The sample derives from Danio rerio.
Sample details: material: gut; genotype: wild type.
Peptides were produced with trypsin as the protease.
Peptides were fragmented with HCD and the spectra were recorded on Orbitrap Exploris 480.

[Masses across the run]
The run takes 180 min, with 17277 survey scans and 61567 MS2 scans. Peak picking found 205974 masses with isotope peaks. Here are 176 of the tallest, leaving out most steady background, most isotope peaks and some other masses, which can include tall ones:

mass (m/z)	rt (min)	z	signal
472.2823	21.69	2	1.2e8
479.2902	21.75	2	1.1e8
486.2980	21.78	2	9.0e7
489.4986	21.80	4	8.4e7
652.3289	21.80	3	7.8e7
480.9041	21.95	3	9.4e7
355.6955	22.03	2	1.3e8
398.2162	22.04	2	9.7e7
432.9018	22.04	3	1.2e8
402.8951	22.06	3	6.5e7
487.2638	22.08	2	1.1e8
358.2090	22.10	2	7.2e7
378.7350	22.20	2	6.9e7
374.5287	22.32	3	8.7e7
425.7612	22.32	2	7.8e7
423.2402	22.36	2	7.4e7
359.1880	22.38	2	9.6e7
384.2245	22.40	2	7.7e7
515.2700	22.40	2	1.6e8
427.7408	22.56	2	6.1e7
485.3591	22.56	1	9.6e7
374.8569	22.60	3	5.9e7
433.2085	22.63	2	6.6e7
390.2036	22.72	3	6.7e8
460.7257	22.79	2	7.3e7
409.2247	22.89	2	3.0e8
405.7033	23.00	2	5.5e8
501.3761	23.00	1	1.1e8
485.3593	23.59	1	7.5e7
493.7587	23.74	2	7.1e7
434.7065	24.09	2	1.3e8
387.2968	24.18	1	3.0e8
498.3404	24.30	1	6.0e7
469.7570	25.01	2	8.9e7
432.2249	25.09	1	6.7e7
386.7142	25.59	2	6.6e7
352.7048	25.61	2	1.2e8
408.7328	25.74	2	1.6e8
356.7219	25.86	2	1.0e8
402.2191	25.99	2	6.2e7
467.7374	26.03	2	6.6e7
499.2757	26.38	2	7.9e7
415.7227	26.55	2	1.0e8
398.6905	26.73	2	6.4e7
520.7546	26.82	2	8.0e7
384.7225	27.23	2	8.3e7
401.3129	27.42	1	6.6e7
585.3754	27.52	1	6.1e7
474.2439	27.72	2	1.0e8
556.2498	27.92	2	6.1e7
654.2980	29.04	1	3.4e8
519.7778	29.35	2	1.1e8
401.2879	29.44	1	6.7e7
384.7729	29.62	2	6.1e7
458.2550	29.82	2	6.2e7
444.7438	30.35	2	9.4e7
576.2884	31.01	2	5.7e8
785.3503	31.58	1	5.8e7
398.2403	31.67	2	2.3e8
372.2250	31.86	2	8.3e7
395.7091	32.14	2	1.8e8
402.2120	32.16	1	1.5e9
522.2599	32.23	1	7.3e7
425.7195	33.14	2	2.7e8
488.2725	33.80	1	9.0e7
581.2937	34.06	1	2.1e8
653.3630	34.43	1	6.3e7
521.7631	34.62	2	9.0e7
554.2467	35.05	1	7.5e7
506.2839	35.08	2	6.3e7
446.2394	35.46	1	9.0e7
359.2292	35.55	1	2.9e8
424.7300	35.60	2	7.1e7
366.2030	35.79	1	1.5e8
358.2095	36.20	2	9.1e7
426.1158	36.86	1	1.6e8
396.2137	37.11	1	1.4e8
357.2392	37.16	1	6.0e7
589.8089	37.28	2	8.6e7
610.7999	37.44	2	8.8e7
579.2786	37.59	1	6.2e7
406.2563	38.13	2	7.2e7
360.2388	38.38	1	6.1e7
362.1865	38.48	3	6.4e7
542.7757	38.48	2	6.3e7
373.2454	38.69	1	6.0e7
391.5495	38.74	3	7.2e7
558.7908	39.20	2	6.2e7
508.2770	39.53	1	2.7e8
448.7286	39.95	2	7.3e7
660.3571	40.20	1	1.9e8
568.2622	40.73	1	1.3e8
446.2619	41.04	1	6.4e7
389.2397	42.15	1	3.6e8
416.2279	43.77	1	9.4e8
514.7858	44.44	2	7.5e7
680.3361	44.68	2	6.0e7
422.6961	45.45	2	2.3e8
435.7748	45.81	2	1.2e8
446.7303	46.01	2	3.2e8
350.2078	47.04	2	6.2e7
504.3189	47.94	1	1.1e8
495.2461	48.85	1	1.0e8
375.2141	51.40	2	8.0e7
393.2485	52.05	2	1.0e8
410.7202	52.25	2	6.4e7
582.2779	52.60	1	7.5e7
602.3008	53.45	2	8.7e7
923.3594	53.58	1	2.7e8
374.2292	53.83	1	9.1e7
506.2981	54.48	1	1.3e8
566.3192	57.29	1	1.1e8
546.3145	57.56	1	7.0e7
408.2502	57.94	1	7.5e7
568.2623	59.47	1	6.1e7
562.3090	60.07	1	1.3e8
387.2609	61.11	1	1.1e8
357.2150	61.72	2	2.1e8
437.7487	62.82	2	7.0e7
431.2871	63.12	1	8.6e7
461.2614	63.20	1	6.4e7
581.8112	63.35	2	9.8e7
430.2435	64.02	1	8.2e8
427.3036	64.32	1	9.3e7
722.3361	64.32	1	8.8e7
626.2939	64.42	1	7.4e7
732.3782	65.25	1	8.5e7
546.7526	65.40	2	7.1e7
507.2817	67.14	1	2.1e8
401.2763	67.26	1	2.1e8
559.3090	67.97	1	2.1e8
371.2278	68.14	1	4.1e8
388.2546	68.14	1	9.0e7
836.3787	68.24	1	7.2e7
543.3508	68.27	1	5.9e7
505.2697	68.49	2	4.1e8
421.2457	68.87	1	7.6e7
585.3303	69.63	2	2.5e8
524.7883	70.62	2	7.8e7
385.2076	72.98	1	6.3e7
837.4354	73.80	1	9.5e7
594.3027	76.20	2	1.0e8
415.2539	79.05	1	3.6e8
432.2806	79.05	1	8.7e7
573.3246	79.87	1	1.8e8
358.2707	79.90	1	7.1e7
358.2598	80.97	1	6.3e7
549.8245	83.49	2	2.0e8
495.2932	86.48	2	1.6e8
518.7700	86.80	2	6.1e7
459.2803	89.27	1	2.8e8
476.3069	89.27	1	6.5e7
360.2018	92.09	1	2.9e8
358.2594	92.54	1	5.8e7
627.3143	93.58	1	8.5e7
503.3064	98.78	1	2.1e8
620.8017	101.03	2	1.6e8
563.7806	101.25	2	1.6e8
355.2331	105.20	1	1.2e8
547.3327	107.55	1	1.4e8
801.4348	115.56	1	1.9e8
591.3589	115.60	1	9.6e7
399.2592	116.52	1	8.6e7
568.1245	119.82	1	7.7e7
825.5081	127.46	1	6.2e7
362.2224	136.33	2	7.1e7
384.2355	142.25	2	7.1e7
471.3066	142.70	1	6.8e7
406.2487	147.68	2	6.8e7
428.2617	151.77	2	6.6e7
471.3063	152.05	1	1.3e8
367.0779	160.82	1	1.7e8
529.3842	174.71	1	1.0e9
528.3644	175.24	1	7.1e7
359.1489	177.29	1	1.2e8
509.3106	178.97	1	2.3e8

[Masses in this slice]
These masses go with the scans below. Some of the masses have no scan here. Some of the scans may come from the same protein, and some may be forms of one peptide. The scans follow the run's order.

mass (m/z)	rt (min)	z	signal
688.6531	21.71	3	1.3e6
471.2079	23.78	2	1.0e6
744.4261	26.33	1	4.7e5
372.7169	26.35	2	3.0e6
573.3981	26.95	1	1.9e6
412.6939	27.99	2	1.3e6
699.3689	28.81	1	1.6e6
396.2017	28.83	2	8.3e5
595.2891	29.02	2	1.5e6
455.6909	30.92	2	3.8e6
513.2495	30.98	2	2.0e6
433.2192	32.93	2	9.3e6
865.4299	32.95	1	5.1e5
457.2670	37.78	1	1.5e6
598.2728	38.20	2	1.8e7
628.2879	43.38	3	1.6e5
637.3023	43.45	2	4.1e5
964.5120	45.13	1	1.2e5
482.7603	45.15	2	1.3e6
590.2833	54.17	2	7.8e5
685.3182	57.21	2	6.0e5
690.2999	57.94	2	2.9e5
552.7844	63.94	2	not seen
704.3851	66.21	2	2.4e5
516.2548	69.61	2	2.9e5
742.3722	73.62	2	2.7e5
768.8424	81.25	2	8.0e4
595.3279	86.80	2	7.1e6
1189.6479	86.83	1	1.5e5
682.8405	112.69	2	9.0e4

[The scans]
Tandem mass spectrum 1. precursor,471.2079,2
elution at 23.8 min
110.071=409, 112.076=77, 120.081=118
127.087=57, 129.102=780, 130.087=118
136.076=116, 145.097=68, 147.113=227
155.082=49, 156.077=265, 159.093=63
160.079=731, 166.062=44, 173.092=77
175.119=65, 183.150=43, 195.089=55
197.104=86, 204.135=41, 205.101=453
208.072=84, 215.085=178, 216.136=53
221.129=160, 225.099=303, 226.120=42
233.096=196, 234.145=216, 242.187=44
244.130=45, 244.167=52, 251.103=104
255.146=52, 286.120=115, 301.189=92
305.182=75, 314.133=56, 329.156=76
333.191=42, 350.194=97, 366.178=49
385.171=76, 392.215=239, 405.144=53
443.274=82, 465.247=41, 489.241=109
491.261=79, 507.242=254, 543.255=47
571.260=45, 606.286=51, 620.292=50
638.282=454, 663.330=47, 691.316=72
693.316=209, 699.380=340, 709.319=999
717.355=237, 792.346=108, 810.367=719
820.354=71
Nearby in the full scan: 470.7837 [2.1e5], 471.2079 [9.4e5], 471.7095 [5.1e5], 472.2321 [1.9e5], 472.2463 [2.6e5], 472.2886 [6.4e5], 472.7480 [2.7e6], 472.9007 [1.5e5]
Suggested sequence: MTAMDSASK
Est. probability: 99%
From: ATP synthase subunit gamma (atp5f1c, A0A8M1P526)
Fragment ions:
m/z 129.102: y1-H2O
m/z 130.087: y1-NH3
m/z 145.097: int. TA-CO
m/z 147.113: y1
m/z 155.082: int. TA-H2O
m/z 173.092: int. TA
m/z 205.101: a2
m/z 215.085: b2-H2O
m/z 216.136: y2-H2O
m/z 233.096: b2
m/z 234.145: y2
m/z 286.120: b3-H2O
m/z 305.182: y3
m/z 392.215: y4
m/z 405.144: int. AMDS
m/z 507.242: y5
m/z 638.282: y6
m/z 709.319: y7
m/z 810.367: y8

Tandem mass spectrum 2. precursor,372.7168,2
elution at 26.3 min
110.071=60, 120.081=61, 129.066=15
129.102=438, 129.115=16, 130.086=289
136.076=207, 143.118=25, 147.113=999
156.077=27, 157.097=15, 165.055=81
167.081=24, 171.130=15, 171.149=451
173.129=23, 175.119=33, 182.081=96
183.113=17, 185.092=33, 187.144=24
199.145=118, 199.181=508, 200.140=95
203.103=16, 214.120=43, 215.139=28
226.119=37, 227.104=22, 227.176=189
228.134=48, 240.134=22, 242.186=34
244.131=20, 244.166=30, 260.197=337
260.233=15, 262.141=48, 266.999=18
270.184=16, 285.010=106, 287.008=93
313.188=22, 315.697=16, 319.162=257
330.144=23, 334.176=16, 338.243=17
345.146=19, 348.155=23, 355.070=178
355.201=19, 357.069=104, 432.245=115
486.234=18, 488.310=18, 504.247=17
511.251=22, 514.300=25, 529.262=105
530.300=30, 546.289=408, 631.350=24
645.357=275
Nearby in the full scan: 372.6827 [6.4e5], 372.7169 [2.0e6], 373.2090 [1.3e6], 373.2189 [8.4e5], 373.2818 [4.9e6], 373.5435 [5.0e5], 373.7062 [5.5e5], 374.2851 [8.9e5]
Suggested sequence: VVNIGDK
Est. probability: 99%
From: ATP synthase subunit gamma (atp5f1c, A0A8M1P526)
Fragment ions:
m/z 129.102: y1-H2O
m/z 130.086: y1-NH3
m/z 147.113: y1
m/z 171.149: a2
m/z 199.145: b2
m/z 200.140: int. NI-CO
m/z 214.120: int. VN
m/z 228.134: int. NI
m/z 244.131: y2-H2O
m/z 262.141: y2
m/z 313.188: b3
m/z 319.162: y3
m/z 432.245: y4
m/z 529.262: y5-NH3
m/z 546.289: y5
m/z 645.357: y6

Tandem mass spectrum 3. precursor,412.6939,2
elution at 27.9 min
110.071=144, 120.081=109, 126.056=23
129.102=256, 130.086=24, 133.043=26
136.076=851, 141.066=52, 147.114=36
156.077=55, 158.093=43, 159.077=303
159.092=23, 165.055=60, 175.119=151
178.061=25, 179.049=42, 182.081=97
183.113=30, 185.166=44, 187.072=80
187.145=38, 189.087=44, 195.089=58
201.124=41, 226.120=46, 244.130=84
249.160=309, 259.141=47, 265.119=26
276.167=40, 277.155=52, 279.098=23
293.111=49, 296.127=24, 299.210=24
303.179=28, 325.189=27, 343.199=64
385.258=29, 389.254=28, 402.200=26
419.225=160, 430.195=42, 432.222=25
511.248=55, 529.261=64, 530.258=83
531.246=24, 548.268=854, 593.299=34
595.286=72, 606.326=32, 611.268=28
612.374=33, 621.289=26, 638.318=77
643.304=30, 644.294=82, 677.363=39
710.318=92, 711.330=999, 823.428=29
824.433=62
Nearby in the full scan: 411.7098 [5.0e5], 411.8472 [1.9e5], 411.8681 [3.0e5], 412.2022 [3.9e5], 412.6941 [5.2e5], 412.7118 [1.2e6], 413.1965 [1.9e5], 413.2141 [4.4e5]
Suggested sequence: unassigned

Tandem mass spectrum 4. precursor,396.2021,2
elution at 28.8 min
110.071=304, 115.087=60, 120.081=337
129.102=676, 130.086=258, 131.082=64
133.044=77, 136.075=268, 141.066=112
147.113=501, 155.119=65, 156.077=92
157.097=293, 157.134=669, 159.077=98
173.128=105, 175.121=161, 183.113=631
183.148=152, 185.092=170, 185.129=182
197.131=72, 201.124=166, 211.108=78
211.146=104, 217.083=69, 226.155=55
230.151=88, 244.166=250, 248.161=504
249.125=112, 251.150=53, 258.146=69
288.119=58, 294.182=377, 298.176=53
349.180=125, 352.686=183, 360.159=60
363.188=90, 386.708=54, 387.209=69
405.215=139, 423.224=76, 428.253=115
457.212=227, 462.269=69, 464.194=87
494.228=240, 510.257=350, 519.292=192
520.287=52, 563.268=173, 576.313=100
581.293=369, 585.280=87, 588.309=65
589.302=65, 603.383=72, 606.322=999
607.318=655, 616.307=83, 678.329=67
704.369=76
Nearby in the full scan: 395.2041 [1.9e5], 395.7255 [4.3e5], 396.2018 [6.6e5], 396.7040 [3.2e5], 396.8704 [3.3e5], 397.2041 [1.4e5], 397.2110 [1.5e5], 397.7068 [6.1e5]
Suggested sequence: SPLMDTK
Est. probability: 99%
From: Eukaryotic translation initiation factor 3 subunit B (eif3ba, X1WET9)
Fragment ions:
m/z 129.102: y1-H2O
m/z 130.086: y1-NH3
m/z 147.113: y1
m/z 157.097: a2
m/z 185.092: b2
m/z 230.151: y2-H2O
m/z 248.161: y2
m/z 298.176: b3
m/z 352.686: y6 2+
m/z 360.159: int. LMD
m/z 363.188: y3
m/z 457.212: int. PLMD
m/z 494.228: y4
m/z 589.302: y5-H2O
m/z 607.318: y5
m/z 704.369: y6

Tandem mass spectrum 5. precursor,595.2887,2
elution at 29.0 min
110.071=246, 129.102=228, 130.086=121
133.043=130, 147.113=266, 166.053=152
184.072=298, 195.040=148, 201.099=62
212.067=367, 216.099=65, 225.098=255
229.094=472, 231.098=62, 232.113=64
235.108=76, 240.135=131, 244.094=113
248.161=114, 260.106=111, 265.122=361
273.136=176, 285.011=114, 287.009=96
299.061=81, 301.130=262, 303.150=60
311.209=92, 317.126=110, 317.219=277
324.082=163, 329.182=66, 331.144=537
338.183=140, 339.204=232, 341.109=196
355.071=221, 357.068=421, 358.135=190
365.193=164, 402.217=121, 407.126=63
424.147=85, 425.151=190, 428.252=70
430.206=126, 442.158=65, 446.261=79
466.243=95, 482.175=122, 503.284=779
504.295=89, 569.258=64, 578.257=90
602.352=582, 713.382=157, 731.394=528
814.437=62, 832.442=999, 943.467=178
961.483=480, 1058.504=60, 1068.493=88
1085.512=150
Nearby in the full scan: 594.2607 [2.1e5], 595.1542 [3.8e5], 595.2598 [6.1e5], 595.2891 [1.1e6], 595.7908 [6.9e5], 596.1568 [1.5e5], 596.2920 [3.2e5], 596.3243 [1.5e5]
Suggested sequence: NNETEVGEGIK
Est. probability: 99%
From: aldose reductase (akr1b1.2, Q1JPZ2)
Fragment ions:
m/z 129.102: y1-H2O
m/z 130.086: y1-NH3
m/z 147.113: y1
m/z 201.099: a2
m/z 212.067: b2-NH3
m/z 216.099: int. NE-CO
m/z 229.094: b2
m/z 231.098: int. ET
m/z 244.094: int. NE
m/z 317.219: y3
m/z 341.109: b3-NH3
m/z 358.135: b3
m/z 428.252: y4-H2O
m/z 442.158: b4-NH3
m/z 446.261: y4
m/z 503.284: y5
m/z 602.352: y6
m/z 713.382: y7-H2O
m/z 731.394: y7
m/z 814.437: y8-H2O
m/z 832.442: y8
m/z 943.467: y9-H2O
m/z 961.483: y9
m/z 1058.504: y10-NH3

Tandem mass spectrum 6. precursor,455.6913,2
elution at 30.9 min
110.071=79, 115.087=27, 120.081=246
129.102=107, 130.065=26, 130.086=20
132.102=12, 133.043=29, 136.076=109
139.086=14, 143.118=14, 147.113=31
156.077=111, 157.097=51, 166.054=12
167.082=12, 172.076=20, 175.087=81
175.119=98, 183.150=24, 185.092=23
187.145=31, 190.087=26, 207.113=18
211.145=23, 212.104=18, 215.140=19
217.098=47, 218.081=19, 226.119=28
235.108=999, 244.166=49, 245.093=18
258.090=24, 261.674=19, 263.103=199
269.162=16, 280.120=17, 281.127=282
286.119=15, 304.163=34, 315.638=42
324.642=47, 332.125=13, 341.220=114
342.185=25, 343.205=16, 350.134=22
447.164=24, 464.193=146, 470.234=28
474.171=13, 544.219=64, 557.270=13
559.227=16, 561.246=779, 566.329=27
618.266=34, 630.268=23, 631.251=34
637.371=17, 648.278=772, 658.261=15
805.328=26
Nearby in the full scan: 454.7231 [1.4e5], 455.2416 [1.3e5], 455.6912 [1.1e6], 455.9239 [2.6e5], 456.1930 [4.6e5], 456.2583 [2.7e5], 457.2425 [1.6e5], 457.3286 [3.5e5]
Suggested sequence: DFSPC(+57.02)ER
Est. probability: 99%
From: Eukaryotic translation initiation factor 3 subunit B (eif3ba, X1WET9)
Fragment ions:
m/z 120.081: imm(F)
m/z 133.043: imm(C(cam))
m/z 157.097: int. SP-CO
m/z 167.082: int. SP-H2O
m/z 175.119: y1
m/z 185.092: int. SP
m/z 235.108: a2
m/z 245.093: b2-H2O
m/z 258.090: int. PC(+57.02)
m/z 263.103: b2
m/z 281.127: y4 2+
m/z 304.163: y2
m/z 315.638: y5-H2O 2+
m/z 324.642: y5 2+
m/z 332.125: b3-H2O
m/z 350.134: b3
m/z 447.164: y3-NH3
m/z 464.193: y3
m/z 544.219: y4-NH3
m/z 561.246: y4
m/z 630.268: y5-H2O
m/z 631.251: y5-NH3
m/z 648.278: y5

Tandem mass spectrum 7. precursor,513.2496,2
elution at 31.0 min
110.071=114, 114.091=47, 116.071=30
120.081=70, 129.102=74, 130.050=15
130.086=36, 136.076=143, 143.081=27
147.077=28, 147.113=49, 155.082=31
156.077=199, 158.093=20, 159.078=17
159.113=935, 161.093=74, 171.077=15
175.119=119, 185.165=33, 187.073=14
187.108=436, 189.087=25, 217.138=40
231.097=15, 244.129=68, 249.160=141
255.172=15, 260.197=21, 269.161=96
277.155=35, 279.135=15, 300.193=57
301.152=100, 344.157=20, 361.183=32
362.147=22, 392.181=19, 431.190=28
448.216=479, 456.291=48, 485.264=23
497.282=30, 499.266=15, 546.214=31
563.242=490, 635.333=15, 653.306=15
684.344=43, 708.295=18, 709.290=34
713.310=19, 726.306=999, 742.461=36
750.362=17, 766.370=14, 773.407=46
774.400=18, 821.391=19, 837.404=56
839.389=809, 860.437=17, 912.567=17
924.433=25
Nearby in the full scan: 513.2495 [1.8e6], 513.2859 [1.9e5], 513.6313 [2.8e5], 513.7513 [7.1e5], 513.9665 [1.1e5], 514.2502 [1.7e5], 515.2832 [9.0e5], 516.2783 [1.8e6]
Suggested sequence: SVIYDSGER
Est. probability: 99%
From: Eukaryotic translation initiation factor 3 subunit B (eif3ba, X1WET9)
Fragment ions:
m/z 136.076: imm(Y)
m/z 158.093: y1-NH3
m/z 159.078: int. GE-CO
m/z 159.113: a2
m/z 175.119: y1
m/z 187.073: int. GE
m/z 187.108: b2
m/z 249.160: int. IY-CO
m/z 277.155: int. IY
m/z 300.193: b3
m/z 344.157: y3-NH3
m/z 361.183: y3
m/z 392.181: int. IYD
m/z 431.190: y4-NH3
m/z 448.216: y4
m/z 546.214: y5-NH3
m/z 563.242: y5
m/z 708.295: y6-H2O
m/z 726.306: y6
m/z 839.389: y7

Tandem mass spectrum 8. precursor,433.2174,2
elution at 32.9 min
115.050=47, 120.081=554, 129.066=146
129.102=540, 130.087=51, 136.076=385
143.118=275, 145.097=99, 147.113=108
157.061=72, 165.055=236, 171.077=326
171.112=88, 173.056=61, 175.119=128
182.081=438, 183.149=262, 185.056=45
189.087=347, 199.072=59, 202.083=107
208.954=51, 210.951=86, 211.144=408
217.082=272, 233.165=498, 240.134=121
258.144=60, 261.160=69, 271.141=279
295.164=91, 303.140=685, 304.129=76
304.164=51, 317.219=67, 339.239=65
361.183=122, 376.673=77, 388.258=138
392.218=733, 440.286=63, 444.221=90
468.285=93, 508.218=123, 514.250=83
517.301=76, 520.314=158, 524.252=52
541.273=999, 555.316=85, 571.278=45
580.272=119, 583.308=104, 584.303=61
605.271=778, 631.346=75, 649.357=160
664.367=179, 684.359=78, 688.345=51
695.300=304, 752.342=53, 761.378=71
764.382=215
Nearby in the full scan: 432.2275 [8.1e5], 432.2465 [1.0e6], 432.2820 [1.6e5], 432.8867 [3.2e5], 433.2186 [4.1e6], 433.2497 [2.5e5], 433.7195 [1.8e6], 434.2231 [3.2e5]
Suggested sequence: TDEKPLY
Est. probability: 90%
From: ATP synthase subunit gamma (atp5f1c, A0A8M1P526)
Fragment ions:
m/z 136.076: imm(Y)
m/z 182.081: y1
m/z 189.087: a2
m/z 199.072: b2-H2O
m/z 217.082: b2
m/z 295.164: y2
m/z 339.239: int. KPL
m/z 392.218: y3
m/z 468.285: int. EKPL
m/z 520.314: y4
m/z 571.278: b5
m/z 631.346: y5-H2O
m/z 649.357: y5
m/z 684.359: b6
m/z 764.382: y6

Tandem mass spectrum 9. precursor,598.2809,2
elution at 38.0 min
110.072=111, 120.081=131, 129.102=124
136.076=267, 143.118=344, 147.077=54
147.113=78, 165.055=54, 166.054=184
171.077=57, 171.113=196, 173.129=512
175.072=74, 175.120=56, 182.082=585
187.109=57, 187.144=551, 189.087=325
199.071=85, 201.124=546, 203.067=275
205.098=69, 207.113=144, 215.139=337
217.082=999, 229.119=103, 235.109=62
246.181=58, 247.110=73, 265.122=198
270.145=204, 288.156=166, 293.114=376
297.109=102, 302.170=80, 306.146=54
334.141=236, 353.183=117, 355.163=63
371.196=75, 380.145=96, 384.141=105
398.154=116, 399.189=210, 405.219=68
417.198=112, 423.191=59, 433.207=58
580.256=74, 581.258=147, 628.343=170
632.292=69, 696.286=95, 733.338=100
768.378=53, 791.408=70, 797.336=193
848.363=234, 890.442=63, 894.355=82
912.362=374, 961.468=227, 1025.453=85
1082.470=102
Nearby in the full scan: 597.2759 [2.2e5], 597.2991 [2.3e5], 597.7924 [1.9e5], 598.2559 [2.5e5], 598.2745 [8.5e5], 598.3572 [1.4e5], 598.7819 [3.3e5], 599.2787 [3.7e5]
Suggested sequence: GLIDTDSAM(+15.99)EK
Est. probability: 90%
From: Hydroxysteroid 11-beta-dehydrogenase 1-like protein (hsd11b1l, Q6PUF3)
Fragment ions:
m/z 129.102: y1-H2O
m/z 143.118: a2
m/z 147.113: y1
m/z 171.113: b2
m/z 423.191: y3
m/z 581.258: y5
m/z 632.292: y6-CH4SO
m/z 696.286: y6
m/z 733.338: y7-CH4SO
m/z 797.336: y7
m/z 848.363: y8-CH4SO
m/z 894.355: y8-H2O
m/z 912.362: y8
m/z 1025.453: y9

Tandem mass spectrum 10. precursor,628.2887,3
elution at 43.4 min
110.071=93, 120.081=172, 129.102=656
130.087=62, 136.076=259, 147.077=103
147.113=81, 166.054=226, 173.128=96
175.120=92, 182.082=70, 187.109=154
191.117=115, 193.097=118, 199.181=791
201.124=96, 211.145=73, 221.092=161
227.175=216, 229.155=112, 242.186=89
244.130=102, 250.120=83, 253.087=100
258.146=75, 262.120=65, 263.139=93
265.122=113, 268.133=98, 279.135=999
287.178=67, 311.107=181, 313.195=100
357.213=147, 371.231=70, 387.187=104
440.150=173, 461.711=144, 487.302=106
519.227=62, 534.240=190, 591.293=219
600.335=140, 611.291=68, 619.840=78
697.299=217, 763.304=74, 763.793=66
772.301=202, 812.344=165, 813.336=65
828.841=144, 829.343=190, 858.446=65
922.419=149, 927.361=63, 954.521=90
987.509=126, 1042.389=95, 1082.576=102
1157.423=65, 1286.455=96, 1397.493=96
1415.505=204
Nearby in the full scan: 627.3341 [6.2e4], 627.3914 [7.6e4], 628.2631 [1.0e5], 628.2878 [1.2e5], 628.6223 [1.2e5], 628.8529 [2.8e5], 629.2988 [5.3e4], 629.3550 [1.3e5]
Suggested sequence: LIIKEEDDDDYEEEK
Est. probability: 99%
From: RRP12-like protein (rrp12, Q4KMF4)
Fragment ions:
m/z 129.102: y1-H2O
m/z 130.087: y1-NH3
m/z 136.076: imm(Y)
m/z 147.113: y1
m/z 199.181: a2
m/z 227.175: b2
m/z 258.146: y2-H2O
m/z 371.231: int. IKE
m/z 387.187: y3-H2O
m/z 534.240: y4
m/z 697.299: y5
m/z 763.304: y12-H2O 2+
m/z 763.793: y12-NH3 2+
m/z 772.301: y12 2+
m/z 812.344: y6
m/z 828.841: y13 2+
m/z 829.343: y13 2+ M+1
m/z 927.361: y7
m/z 1042.389: y8
m/z 1157.423: y9
m/z 1286.455: y10
m/z 1397.493: y11-H2O
m/z 1415.505: y11

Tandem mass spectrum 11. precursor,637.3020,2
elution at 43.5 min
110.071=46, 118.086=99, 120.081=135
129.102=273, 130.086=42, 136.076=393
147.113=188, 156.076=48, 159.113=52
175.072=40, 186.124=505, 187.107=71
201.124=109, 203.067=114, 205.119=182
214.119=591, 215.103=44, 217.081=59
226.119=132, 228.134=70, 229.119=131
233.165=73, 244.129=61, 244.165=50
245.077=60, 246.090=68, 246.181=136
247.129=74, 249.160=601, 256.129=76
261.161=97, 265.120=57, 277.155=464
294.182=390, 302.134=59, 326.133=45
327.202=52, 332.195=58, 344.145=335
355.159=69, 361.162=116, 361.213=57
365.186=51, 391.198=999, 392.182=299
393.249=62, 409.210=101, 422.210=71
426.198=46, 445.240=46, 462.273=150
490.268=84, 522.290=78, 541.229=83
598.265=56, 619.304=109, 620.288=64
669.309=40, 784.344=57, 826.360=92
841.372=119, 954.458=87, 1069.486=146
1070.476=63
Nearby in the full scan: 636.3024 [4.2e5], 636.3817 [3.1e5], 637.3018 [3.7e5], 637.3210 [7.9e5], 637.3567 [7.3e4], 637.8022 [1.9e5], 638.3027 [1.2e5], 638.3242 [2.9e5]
Suggested sequence: DKPQEADGIDSV
Est. probability: 90%
From: Eukaryotic translation initiation factor 3 subunit B (eif3ba, X1WET9)
Fragment ions:
m/z 118.086: y1
m/z 187.107: y2-H2O
m/z 205.119: y2
m/z 226.119: b2-H2O
m/z 244.129: b2
m/z 302.134: y3-H2O
m/z 669.309: b6
m/z 784.344: b7
m/z 841.372: b8
m/z 954.458: b9
m/z 1069.486: b10

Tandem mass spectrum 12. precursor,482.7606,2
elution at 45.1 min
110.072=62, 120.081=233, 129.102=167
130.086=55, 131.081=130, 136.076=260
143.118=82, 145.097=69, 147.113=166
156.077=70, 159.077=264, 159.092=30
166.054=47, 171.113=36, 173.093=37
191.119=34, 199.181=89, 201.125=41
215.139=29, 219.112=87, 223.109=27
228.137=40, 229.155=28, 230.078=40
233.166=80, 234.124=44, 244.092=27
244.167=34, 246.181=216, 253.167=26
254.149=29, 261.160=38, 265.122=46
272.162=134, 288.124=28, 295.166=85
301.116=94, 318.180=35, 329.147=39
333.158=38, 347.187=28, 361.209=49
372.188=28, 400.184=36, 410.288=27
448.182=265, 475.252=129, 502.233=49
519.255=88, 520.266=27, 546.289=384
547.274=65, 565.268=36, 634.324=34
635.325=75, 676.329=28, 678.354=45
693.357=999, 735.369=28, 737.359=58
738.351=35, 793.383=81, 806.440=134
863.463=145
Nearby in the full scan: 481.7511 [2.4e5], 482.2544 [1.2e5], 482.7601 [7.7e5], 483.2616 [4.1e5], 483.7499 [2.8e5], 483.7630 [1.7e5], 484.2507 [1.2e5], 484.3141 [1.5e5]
Suggested sequence: TGIFANDVK
Est. probability: 99%
From: Eukaryotic translation initiation factor 3 subunit B (eif3ba, X1WET9)
Fragment ions:
m/z 120.081: imm(F)
m/z 129.102: y1-H2O
m/z 130.086: y1-NH3
m/z 131.081: a2
m/z 143.118: int. GI-CO
m/z 147.113: y1
m/z 159.077: b2
m/z 171.113: int. GI
m/z 191.119: int. FA-CO
m/z 219.112: int. FA
m/z 229.155: y2-NH3
m/z 230.078: int. ND
m/z 233.166: int. IF-CO
m/z 244.167: a3
m/z 246.181: y2
m/z 254.149: b3-H2O
m/z 261.160: int. IF
m/z 272.162: b3
m/z 301.116: int. AND
m/z 318.180: int. GIF
m/z 329.147: int. NDV
m/z 333.158: int. FAN
m/z 347.187: y6 2+
m/z 361.209: y3
m/z 400.184: int. ANDV
m/z 448.182: int. FAND
m/z 475.252: y4
m/z 546.289: y5
m/z 676.329: y6-NH3
m/z 693.357: y6
m/z 806.440: y7
m/z 863.463: y8

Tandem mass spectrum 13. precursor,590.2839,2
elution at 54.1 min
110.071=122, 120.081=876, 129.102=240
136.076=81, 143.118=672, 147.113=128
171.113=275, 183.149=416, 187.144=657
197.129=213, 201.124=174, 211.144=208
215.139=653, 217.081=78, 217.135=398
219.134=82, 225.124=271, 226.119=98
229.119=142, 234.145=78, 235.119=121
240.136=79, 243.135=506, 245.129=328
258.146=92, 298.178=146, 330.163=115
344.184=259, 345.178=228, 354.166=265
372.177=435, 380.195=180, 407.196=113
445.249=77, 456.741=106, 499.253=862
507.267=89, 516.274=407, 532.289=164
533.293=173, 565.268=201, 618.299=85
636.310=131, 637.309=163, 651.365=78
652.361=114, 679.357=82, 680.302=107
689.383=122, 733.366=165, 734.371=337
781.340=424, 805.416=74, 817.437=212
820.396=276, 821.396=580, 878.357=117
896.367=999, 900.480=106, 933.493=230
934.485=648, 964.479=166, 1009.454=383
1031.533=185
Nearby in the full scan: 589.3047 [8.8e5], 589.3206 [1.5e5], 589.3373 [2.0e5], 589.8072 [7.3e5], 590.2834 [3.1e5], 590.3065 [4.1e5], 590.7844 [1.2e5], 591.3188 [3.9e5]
Compared with scan 9, this peptide measures about 15.99 Da lighter. Shared peaks include scan 9's b2 and y1. Moved by the same mass: that scan's y3 to 407.196, y5 to 565.268, y6 to 680.302, y7 to 781.340, y8 to 896.367.
Suggested sequence: GLIDTDSAMEK
Est. probability: 99%
From: Hydroxysteroid 11-beta-dehydrogenase 1-like protein (hsd11b1l, Q6PUF3)
Fragment ions:
m/z 129.102: y1-H2O
m/z 143.118: a2
m/z 147.113: y1
m/z 171.113: b2
m/z 258.146: y2-H2O
m/z 407.196: y3
m/z 565.268: y5
m/z 680.302: y6
m/z 781.340: y7
m/z 878.357: y8-H2O
m/z 896.367: y8
m/z 1009.454: y9

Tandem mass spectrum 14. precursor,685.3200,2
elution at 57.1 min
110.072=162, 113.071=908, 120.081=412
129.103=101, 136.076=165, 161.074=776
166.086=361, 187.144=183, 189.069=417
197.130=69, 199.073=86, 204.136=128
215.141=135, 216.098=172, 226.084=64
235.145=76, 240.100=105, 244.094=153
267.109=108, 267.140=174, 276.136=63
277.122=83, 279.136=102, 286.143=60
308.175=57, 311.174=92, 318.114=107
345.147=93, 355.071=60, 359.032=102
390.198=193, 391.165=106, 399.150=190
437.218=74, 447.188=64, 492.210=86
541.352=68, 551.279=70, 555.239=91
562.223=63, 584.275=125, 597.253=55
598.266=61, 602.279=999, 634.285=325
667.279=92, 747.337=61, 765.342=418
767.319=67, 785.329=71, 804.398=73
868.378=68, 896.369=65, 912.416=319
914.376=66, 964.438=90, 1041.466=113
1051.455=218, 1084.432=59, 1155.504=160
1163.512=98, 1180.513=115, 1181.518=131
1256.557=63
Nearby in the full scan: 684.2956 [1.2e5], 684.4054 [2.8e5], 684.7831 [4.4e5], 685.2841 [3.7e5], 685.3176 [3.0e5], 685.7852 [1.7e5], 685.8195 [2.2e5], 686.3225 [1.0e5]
Suggested sequence: ITNEFYPDADGK
Est. probability: 99%
From: Eukaryotic translation initiation factor 3 subunit B (eif3ba, X1WET9)
Fragment ions:
m/z 120.081: imm(F)
m/z 129.103: y1-H2O
m/z 136.076: imm(Y)
m/z 187.144: a2
m/z 197.130: b2-H2O
m/z 204.136: y2
m/z 215.141: b2
m/z 244.094: int. ADG
m/z 311.174: b3-H2O
m/z 390.198: y4
m/z 391.165: int. NEF
m/z 447.188: int. YPDA
m/z 492.210: int. TNEF
m/z 584.275: y6-H2O
m/z 602.279: y6
m/z 747.337: y7-H2O
m/z 765.342: y7
m/z 912.416: y8
m/z 1041.466: y9
m/z 1051.455: b9
m/z 1155.504: y10
m/z 1256.557: y11

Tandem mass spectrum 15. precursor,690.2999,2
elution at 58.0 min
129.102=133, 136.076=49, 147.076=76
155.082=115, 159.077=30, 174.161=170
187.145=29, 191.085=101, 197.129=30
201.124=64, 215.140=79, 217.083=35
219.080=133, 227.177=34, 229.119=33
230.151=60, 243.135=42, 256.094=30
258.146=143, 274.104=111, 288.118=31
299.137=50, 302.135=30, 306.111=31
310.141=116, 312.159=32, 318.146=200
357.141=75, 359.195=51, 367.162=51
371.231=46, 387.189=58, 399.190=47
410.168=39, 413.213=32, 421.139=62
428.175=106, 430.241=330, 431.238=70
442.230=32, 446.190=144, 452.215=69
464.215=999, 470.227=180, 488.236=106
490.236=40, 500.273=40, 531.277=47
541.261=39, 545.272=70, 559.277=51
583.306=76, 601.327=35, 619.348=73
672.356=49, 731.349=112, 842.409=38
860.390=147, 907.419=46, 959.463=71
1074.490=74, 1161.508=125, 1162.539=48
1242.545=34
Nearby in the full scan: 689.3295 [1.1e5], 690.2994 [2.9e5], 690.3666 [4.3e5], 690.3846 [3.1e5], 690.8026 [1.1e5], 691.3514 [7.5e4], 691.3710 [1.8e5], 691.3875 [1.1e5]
Suggested sequence: M(+15.99)ASDVEWDPTGR
Est. probability: 99%
From: Eukaryotic translation initiation factor 3 subunit B (eif3ba, X1WET9)
Fragment ions:
m/z 155.082: b2-CH4SO
m/z 191.085: a2
m/z 219.080: b2
m/z 256.094: int. ASD-H2O
m/z 274.104: int. ASD
m/z 302.135: int. SDV
m/z 306.111: b3
m/z 357.141: b4-CH4SO
m/z 413.213: y4-NH3
m/z 421.139: b4
m/z 430.241: y4
m/z 545.272: y5
m/z 731.349: y6
m/z 860.390: y7
m/z 959.463: y8
m/z 1074.490: y9
m/z 1161.508: y10

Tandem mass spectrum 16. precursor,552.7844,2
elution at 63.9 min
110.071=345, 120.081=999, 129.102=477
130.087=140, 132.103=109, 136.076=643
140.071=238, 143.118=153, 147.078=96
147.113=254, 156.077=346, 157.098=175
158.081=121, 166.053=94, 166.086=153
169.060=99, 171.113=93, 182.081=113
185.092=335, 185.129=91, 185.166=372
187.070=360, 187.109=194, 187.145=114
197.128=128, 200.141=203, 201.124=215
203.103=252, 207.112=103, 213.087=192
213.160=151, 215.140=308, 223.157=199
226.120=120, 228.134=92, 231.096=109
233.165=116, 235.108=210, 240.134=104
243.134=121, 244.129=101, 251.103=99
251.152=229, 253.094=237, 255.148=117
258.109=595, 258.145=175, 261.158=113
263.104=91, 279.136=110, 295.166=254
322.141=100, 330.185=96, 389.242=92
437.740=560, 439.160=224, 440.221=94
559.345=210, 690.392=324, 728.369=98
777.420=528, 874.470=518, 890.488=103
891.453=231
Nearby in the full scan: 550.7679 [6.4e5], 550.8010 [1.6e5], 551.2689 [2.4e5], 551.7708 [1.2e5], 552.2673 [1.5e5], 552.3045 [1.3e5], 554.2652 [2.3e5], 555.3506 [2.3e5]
Suggested sequence: ETPSMGLLEK
Est. probability: 99%
From: Eukaryotic translation initiation factor 3 subunit B (eif3ba, X1WET9)
Fragment ions:
m/z 129.102: y1-H2O
m/z 130.087: y1-NH3
m/z 147.113: y1
m/z 203.103: a2
m/z 213.087: b2-H2O
m/z 231.096: b2
m/z 258.145: y2-H2O
m/z 389.242: y3
m/z 437.740: y8 2+
m/z 559.345: y5
m/z 690.392: y6
m/z 777.420: y7
m/z 874.470: y8

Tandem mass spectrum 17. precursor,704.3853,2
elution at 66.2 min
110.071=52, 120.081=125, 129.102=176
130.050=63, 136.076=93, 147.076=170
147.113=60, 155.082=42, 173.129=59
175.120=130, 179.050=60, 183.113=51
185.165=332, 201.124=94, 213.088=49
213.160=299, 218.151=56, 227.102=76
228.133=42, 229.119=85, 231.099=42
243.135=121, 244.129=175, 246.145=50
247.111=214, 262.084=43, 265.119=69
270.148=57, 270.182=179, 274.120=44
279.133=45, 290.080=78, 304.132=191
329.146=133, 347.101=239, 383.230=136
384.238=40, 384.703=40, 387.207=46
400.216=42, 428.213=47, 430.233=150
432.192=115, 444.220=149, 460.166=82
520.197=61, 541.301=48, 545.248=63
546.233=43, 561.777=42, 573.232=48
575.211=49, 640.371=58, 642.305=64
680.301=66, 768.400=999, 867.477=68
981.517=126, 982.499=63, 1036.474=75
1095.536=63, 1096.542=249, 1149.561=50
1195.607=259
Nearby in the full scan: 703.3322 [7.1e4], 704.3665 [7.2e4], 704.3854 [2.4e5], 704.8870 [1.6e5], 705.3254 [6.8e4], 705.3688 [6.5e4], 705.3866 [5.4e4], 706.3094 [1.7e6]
Suggested sequence: IVVDNVPQVGPDR
Est. probability: 99%
From: Eukaryotic translation initiation factor 3 subunit B (eif3ba, X1WET9)
Fragment ions:
m/z 175.120: y1
m/z 185.165: a2
m/z 213.160: b2
m/z 329.146: int. VDN
m/z 384.703: y7 2+
m/z 428.213: int. VVDN
m/z 444.220: y4
m/z 541.301: b5
m/z 640.371: b6
m/z 768.400: y7
m/z 867.477: y8
m/z 981.517: y9
m/z 1096.542: y10
m/z 1195.607: y11

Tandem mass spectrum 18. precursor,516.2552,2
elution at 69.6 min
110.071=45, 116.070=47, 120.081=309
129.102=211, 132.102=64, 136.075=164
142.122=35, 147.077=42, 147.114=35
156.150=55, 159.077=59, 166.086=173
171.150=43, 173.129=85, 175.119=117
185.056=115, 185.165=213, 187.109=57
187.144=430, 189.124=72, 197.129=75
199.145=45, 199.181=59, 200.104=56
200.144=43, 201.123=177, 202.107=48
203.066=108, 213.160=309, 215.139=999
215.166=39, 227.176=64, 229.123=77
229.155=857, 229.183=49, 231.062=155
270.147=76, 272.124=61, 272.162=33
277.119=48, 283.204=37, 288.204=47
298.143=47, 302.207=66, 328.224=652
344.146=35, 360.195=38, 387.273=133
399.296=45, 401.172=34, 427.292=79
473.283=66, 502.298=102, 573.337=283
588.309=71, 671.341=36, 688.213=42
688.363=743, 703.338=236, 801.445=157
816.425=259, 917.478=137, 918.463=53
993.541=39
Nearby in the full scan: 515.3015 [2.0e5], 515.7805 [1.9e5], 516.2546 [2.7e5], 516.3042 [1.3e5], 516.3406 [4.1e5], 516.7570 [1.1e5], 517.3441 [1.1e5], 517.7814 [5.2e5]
Suggested sequence: DDIDADVLR
Est. probability: 99%
From: ATP synthase subunit gamma (atp5f1c, A0A8M1P526)
Fragment ions:
m/z 175.119: y1
m/z 203.066: a2
m/z 231.062: b2
m/z 288.204: y2
m/z 344.146: b3
m/z 387.273: y3
m/z 502.298: y4
m/z 573.337: y5
m/z 671.341: y6-NH3
m/z 688.363: y6
m/z 801.445: y7

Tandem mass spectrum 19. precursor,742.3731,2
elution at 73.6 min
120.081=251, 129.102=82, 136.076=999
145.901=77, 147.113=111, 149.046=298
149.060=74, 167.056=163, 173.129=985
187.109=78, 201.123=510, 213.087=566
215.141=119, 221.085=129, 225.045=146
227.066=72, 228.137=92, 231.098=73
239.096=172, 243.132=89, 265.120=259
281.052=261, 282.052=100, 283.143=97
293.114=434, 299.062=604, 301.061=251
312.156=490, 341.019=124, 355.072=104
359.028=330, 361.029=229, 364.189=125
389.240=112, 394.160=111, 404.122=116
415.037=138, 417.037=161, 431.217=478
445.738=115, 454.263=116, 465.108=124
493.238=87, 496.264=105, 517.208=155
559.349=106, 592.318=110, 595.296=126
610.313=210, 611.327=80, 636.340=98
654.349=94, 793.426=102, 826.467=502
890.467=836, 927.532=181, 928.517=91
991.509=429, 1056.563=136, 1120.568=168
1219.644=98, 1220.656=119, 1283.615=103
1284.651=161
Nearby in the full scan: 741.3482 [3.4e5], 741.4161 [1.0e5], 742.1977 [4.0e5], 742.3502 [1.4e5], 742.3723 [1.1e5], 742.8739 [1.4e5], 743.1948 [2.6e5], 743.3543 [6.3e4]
Relative to scan 16, this peptide measures about 379.18 Da heavier. Recurring here: that scan's y1, y3 and y5.
Suggested sequence: SIYETPSM(+15.99)GLLEK
Est. probability: 99%
From: Eukaryotic translation initiation factor 3 subunit B (eif3ba, X1WET9)
Fragment ions:
m/z 129.102: y1-H2O
m/z 136.076: imm(Y)
m/z 147.113: y1
m/z 173.129: a2
m/z 201.123: b2
m/z 364.189: b3
m/z 389.240: y3
m/z 394.160: int. YET
m/z 445.738: y8 2+
m/z 493.238: b4
m/z 496.264: y9 2+
m/z 559.349: y5
m/z 793.426: y7
m/z 826.467: y8-CH4SO
m/z 890.467: y8
m/z 991.509: y9
m/z 1056.563: y10-CH4SO
m/z 1120.568: y10
m/z 1283.615: y11

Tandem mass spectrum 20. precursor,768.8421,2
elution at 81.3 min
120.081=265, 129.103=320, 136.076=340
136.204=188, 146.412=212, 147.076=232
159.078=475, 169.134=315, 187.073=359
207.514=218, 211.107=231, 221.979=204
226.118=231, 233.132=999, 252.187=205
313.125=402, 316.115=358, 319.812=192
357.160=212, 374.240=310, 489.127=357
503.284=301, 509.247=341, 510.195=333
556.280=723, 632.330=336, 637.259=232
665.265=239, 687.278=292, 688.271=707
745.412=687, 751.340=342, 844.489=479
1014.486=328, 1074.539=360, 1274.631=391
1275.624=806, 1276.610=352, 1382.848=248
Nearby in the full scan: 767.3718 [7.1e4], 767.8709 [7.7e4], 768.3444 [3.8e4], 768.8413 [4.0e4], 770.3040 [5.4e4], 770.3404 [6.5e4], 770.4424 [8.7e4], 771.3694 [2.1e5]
Suggested sequence: DAEM(+15.99)DDVLEEAGVK
Est. probability: 99%
From: RRP12-like protein (rrp12, Q4KMF4)
Fragment ions:
m/z 129.103: y1-H2O
m/z 159.078: a2
m/z 187.073: b2
m/z 316.115: b3
m/z 374.240: y4
m/z 503.284: y5
m/z 632.330: y6
m/z 745.412: y7
m/z 844.489: y8
m/z 1074.539: y10

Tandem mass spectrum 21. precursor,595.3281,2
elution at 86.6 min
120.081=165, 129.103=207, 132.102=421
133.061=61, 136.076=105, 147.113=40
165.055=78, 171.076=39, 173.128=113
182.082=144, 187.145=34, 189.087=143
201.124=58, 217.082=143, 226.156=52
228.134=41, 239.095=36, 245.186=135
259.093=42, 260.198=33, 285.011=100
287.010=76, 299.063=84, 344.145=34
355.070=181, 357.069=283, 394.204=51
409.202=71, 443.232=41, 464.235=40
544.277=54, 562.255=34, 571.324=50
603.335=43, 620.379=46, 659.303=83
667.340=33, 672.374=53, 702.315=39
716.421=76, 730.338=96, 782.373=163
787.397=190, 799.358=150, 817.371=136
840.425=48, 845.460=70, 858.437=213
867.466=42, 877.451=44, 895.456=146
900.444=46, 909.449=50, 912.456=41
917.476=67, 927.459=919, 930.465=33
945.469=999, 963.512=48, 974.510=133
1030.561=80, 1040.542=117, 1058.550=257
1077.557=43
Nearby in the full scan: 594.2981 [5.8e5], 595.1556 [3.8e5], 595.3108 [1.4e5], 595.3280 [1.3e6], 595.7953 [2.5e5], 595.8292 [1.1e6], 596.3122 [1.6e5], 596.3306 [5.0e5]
Suggested sequence: KPPTFTDASII
Est. probability: 99%
From: ATP synthase subunit gamma (atp5f1c, A0A8M1P526)
Fragment ions:
m/z 120.081: imm(F)
m/z 132.102: y1
m/z 173.128: int. SI-CO
m/z 189.087: int. TD-CO
m/z 201.124: int. SI
m/z 217.082: int. TD
m/z 226.156: b2
m/z 245.186: y2
m/z 394.204: b7 2+
m/z 443.232: int. PPTF
m/z 464.235: b9-H2O 2+
m/z 544.277: int. PPTFT
m/z 562.255: int. PTFTD
m/z 571.324: b5
m/z 659.303: int. PPTFTD
m/z 672.374: b6
m/z 787.397: b7
m/z 840.425: b8-H2O
m/z 858.437: b8
m/z 917.476: a9
m/z 927.459: b9-H2O
m/z 945.469: b9
m/z 1030.561: a10
m/z 1040.542: b10-H2O
m/z 1058.550: b10

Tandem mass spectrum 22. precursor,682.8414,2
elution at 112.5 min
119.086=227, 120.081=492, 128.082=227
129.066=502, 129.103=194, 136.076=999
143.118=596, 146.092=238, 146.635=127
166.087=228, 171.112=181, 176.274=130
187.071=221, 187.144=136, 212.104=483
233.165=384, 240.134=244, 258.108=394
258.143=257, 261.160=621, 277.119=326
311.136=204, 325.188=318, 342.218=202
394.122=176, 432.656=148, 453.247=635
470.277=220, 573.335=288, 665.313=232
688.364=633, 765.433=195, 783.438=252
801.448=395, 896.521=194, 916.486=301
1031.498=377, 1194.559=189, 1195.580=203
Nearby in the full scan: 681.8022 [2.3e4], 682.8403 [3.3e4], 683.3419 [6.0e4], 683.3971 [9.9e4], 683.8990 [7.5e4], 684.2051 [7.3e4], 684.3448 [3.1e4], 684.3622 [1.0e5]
Against scan 18, the neutral mass is about 333.17 Da heavier. Recurring here: that scan's y5, y6 and y7.
Suggested sequence: GIYDDIDADVLR
Est. probability: 99%
From: ATP synthase subunit gamma (atp5f1c, A0A8M1P526)
Fragment ions:
m/z 136.076: imm(Y)
m/z 143.118: a2
m/z 171.112: b2
m/z 394.122: int. YDD
m/z 573.335: y5
m/z 688.364: y6
m/z 783.438: y7-H2O
m/z 801.448: y7
m/z 916.486: y8
m/z 1031.498: y9
m/z 1194.559: y10

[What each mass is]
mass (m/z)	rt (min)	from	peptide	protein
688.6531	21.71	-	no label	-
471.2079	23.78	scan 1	MTAMDSASK	atp5f1c
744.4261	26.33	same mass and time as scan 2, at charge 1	VVNIGDK	atp5f1c
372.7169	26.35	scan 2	VVNIGDK	atp5f1c
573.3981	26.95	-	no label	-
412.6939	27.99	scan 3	no label	-
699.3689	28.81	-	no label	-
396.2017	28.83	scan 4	SPLMDTK	eif3ba
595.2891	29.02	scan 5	NNETEVGEGIK	akr1b1.2
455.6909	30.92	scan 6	DFSPC(+57.02)ER	eif3ba
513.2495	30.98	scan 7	SVIYDSGER	eif3ba
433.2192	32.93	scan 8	TDEKPLY	atp5f1c
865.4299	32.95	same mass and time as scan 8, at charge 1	TDEKPLY	atp5f1c
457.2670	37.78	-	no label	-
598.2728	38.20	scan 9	GLIDTDSAM(+15.99)EK	hsd11b1l
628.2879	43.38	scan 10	LIIKEEDDDDYEEEK	rrp12
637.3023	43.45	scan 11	DKPQEADGIDSV	eif3ba
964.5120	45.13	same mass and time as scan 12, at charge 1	TGIFANDVK	eif3ba
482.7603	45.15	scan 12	TGIFANDVK	eif3ba
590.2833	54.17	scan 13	GLIDTDSAMEK	hsd11b1l
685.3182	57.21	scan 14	ITNEFYPDADGK	eif3ba
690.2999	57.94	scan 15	M(+15.99)ASDVEWDPTGR	eif3ba
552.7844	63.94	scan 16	ETPSMGLLEK	eif3ba
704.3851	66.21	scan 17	IVVDNVPQVGPDR	eif3ba
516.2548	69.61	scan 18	DDIDADVLR	atp5f1c
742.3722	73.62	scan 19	SIYETPSM(+15.99)GLLEK	eif3ba
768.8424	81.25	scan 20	DAEM(+15.99)DDVLEEAGVK	rrp12
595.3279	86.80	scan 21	KPPTFTDASII	atp5f1c
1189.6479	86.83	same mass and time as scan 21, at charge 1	KPPTFTDASII	atp5f1c
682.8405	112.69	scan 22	GIYDDIDADVLR	atp5f1c

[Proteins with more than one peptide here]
- Scans 1, 2, 8, 18, 21 and 22: 6 peptides of ATP synthase subunit gamma (atp5f1c, A0A8M1P526). These scans cover residues 125-131, 154-164, 193-199, 211-222 and 249-257 of its 293 residues.
- Scans 4, 6, 7, 11, 12, 14, 15, 16, 17 and 19: 10 peptides of Eukaryotic translation initiation factor 3 subunit B (eif3ba, X1WET9). These scans cover residues 43-67, 85-96, 175-192, 248-254, 260-266, 315-327 and 521-532 of its 681 residues.
- Scans 10 and 20: 2 peptides of RRP12-like protein (rrp12, Q4KMF4). These scans cover residues 1144-1158 and 1161-1174 of its 1283 residues.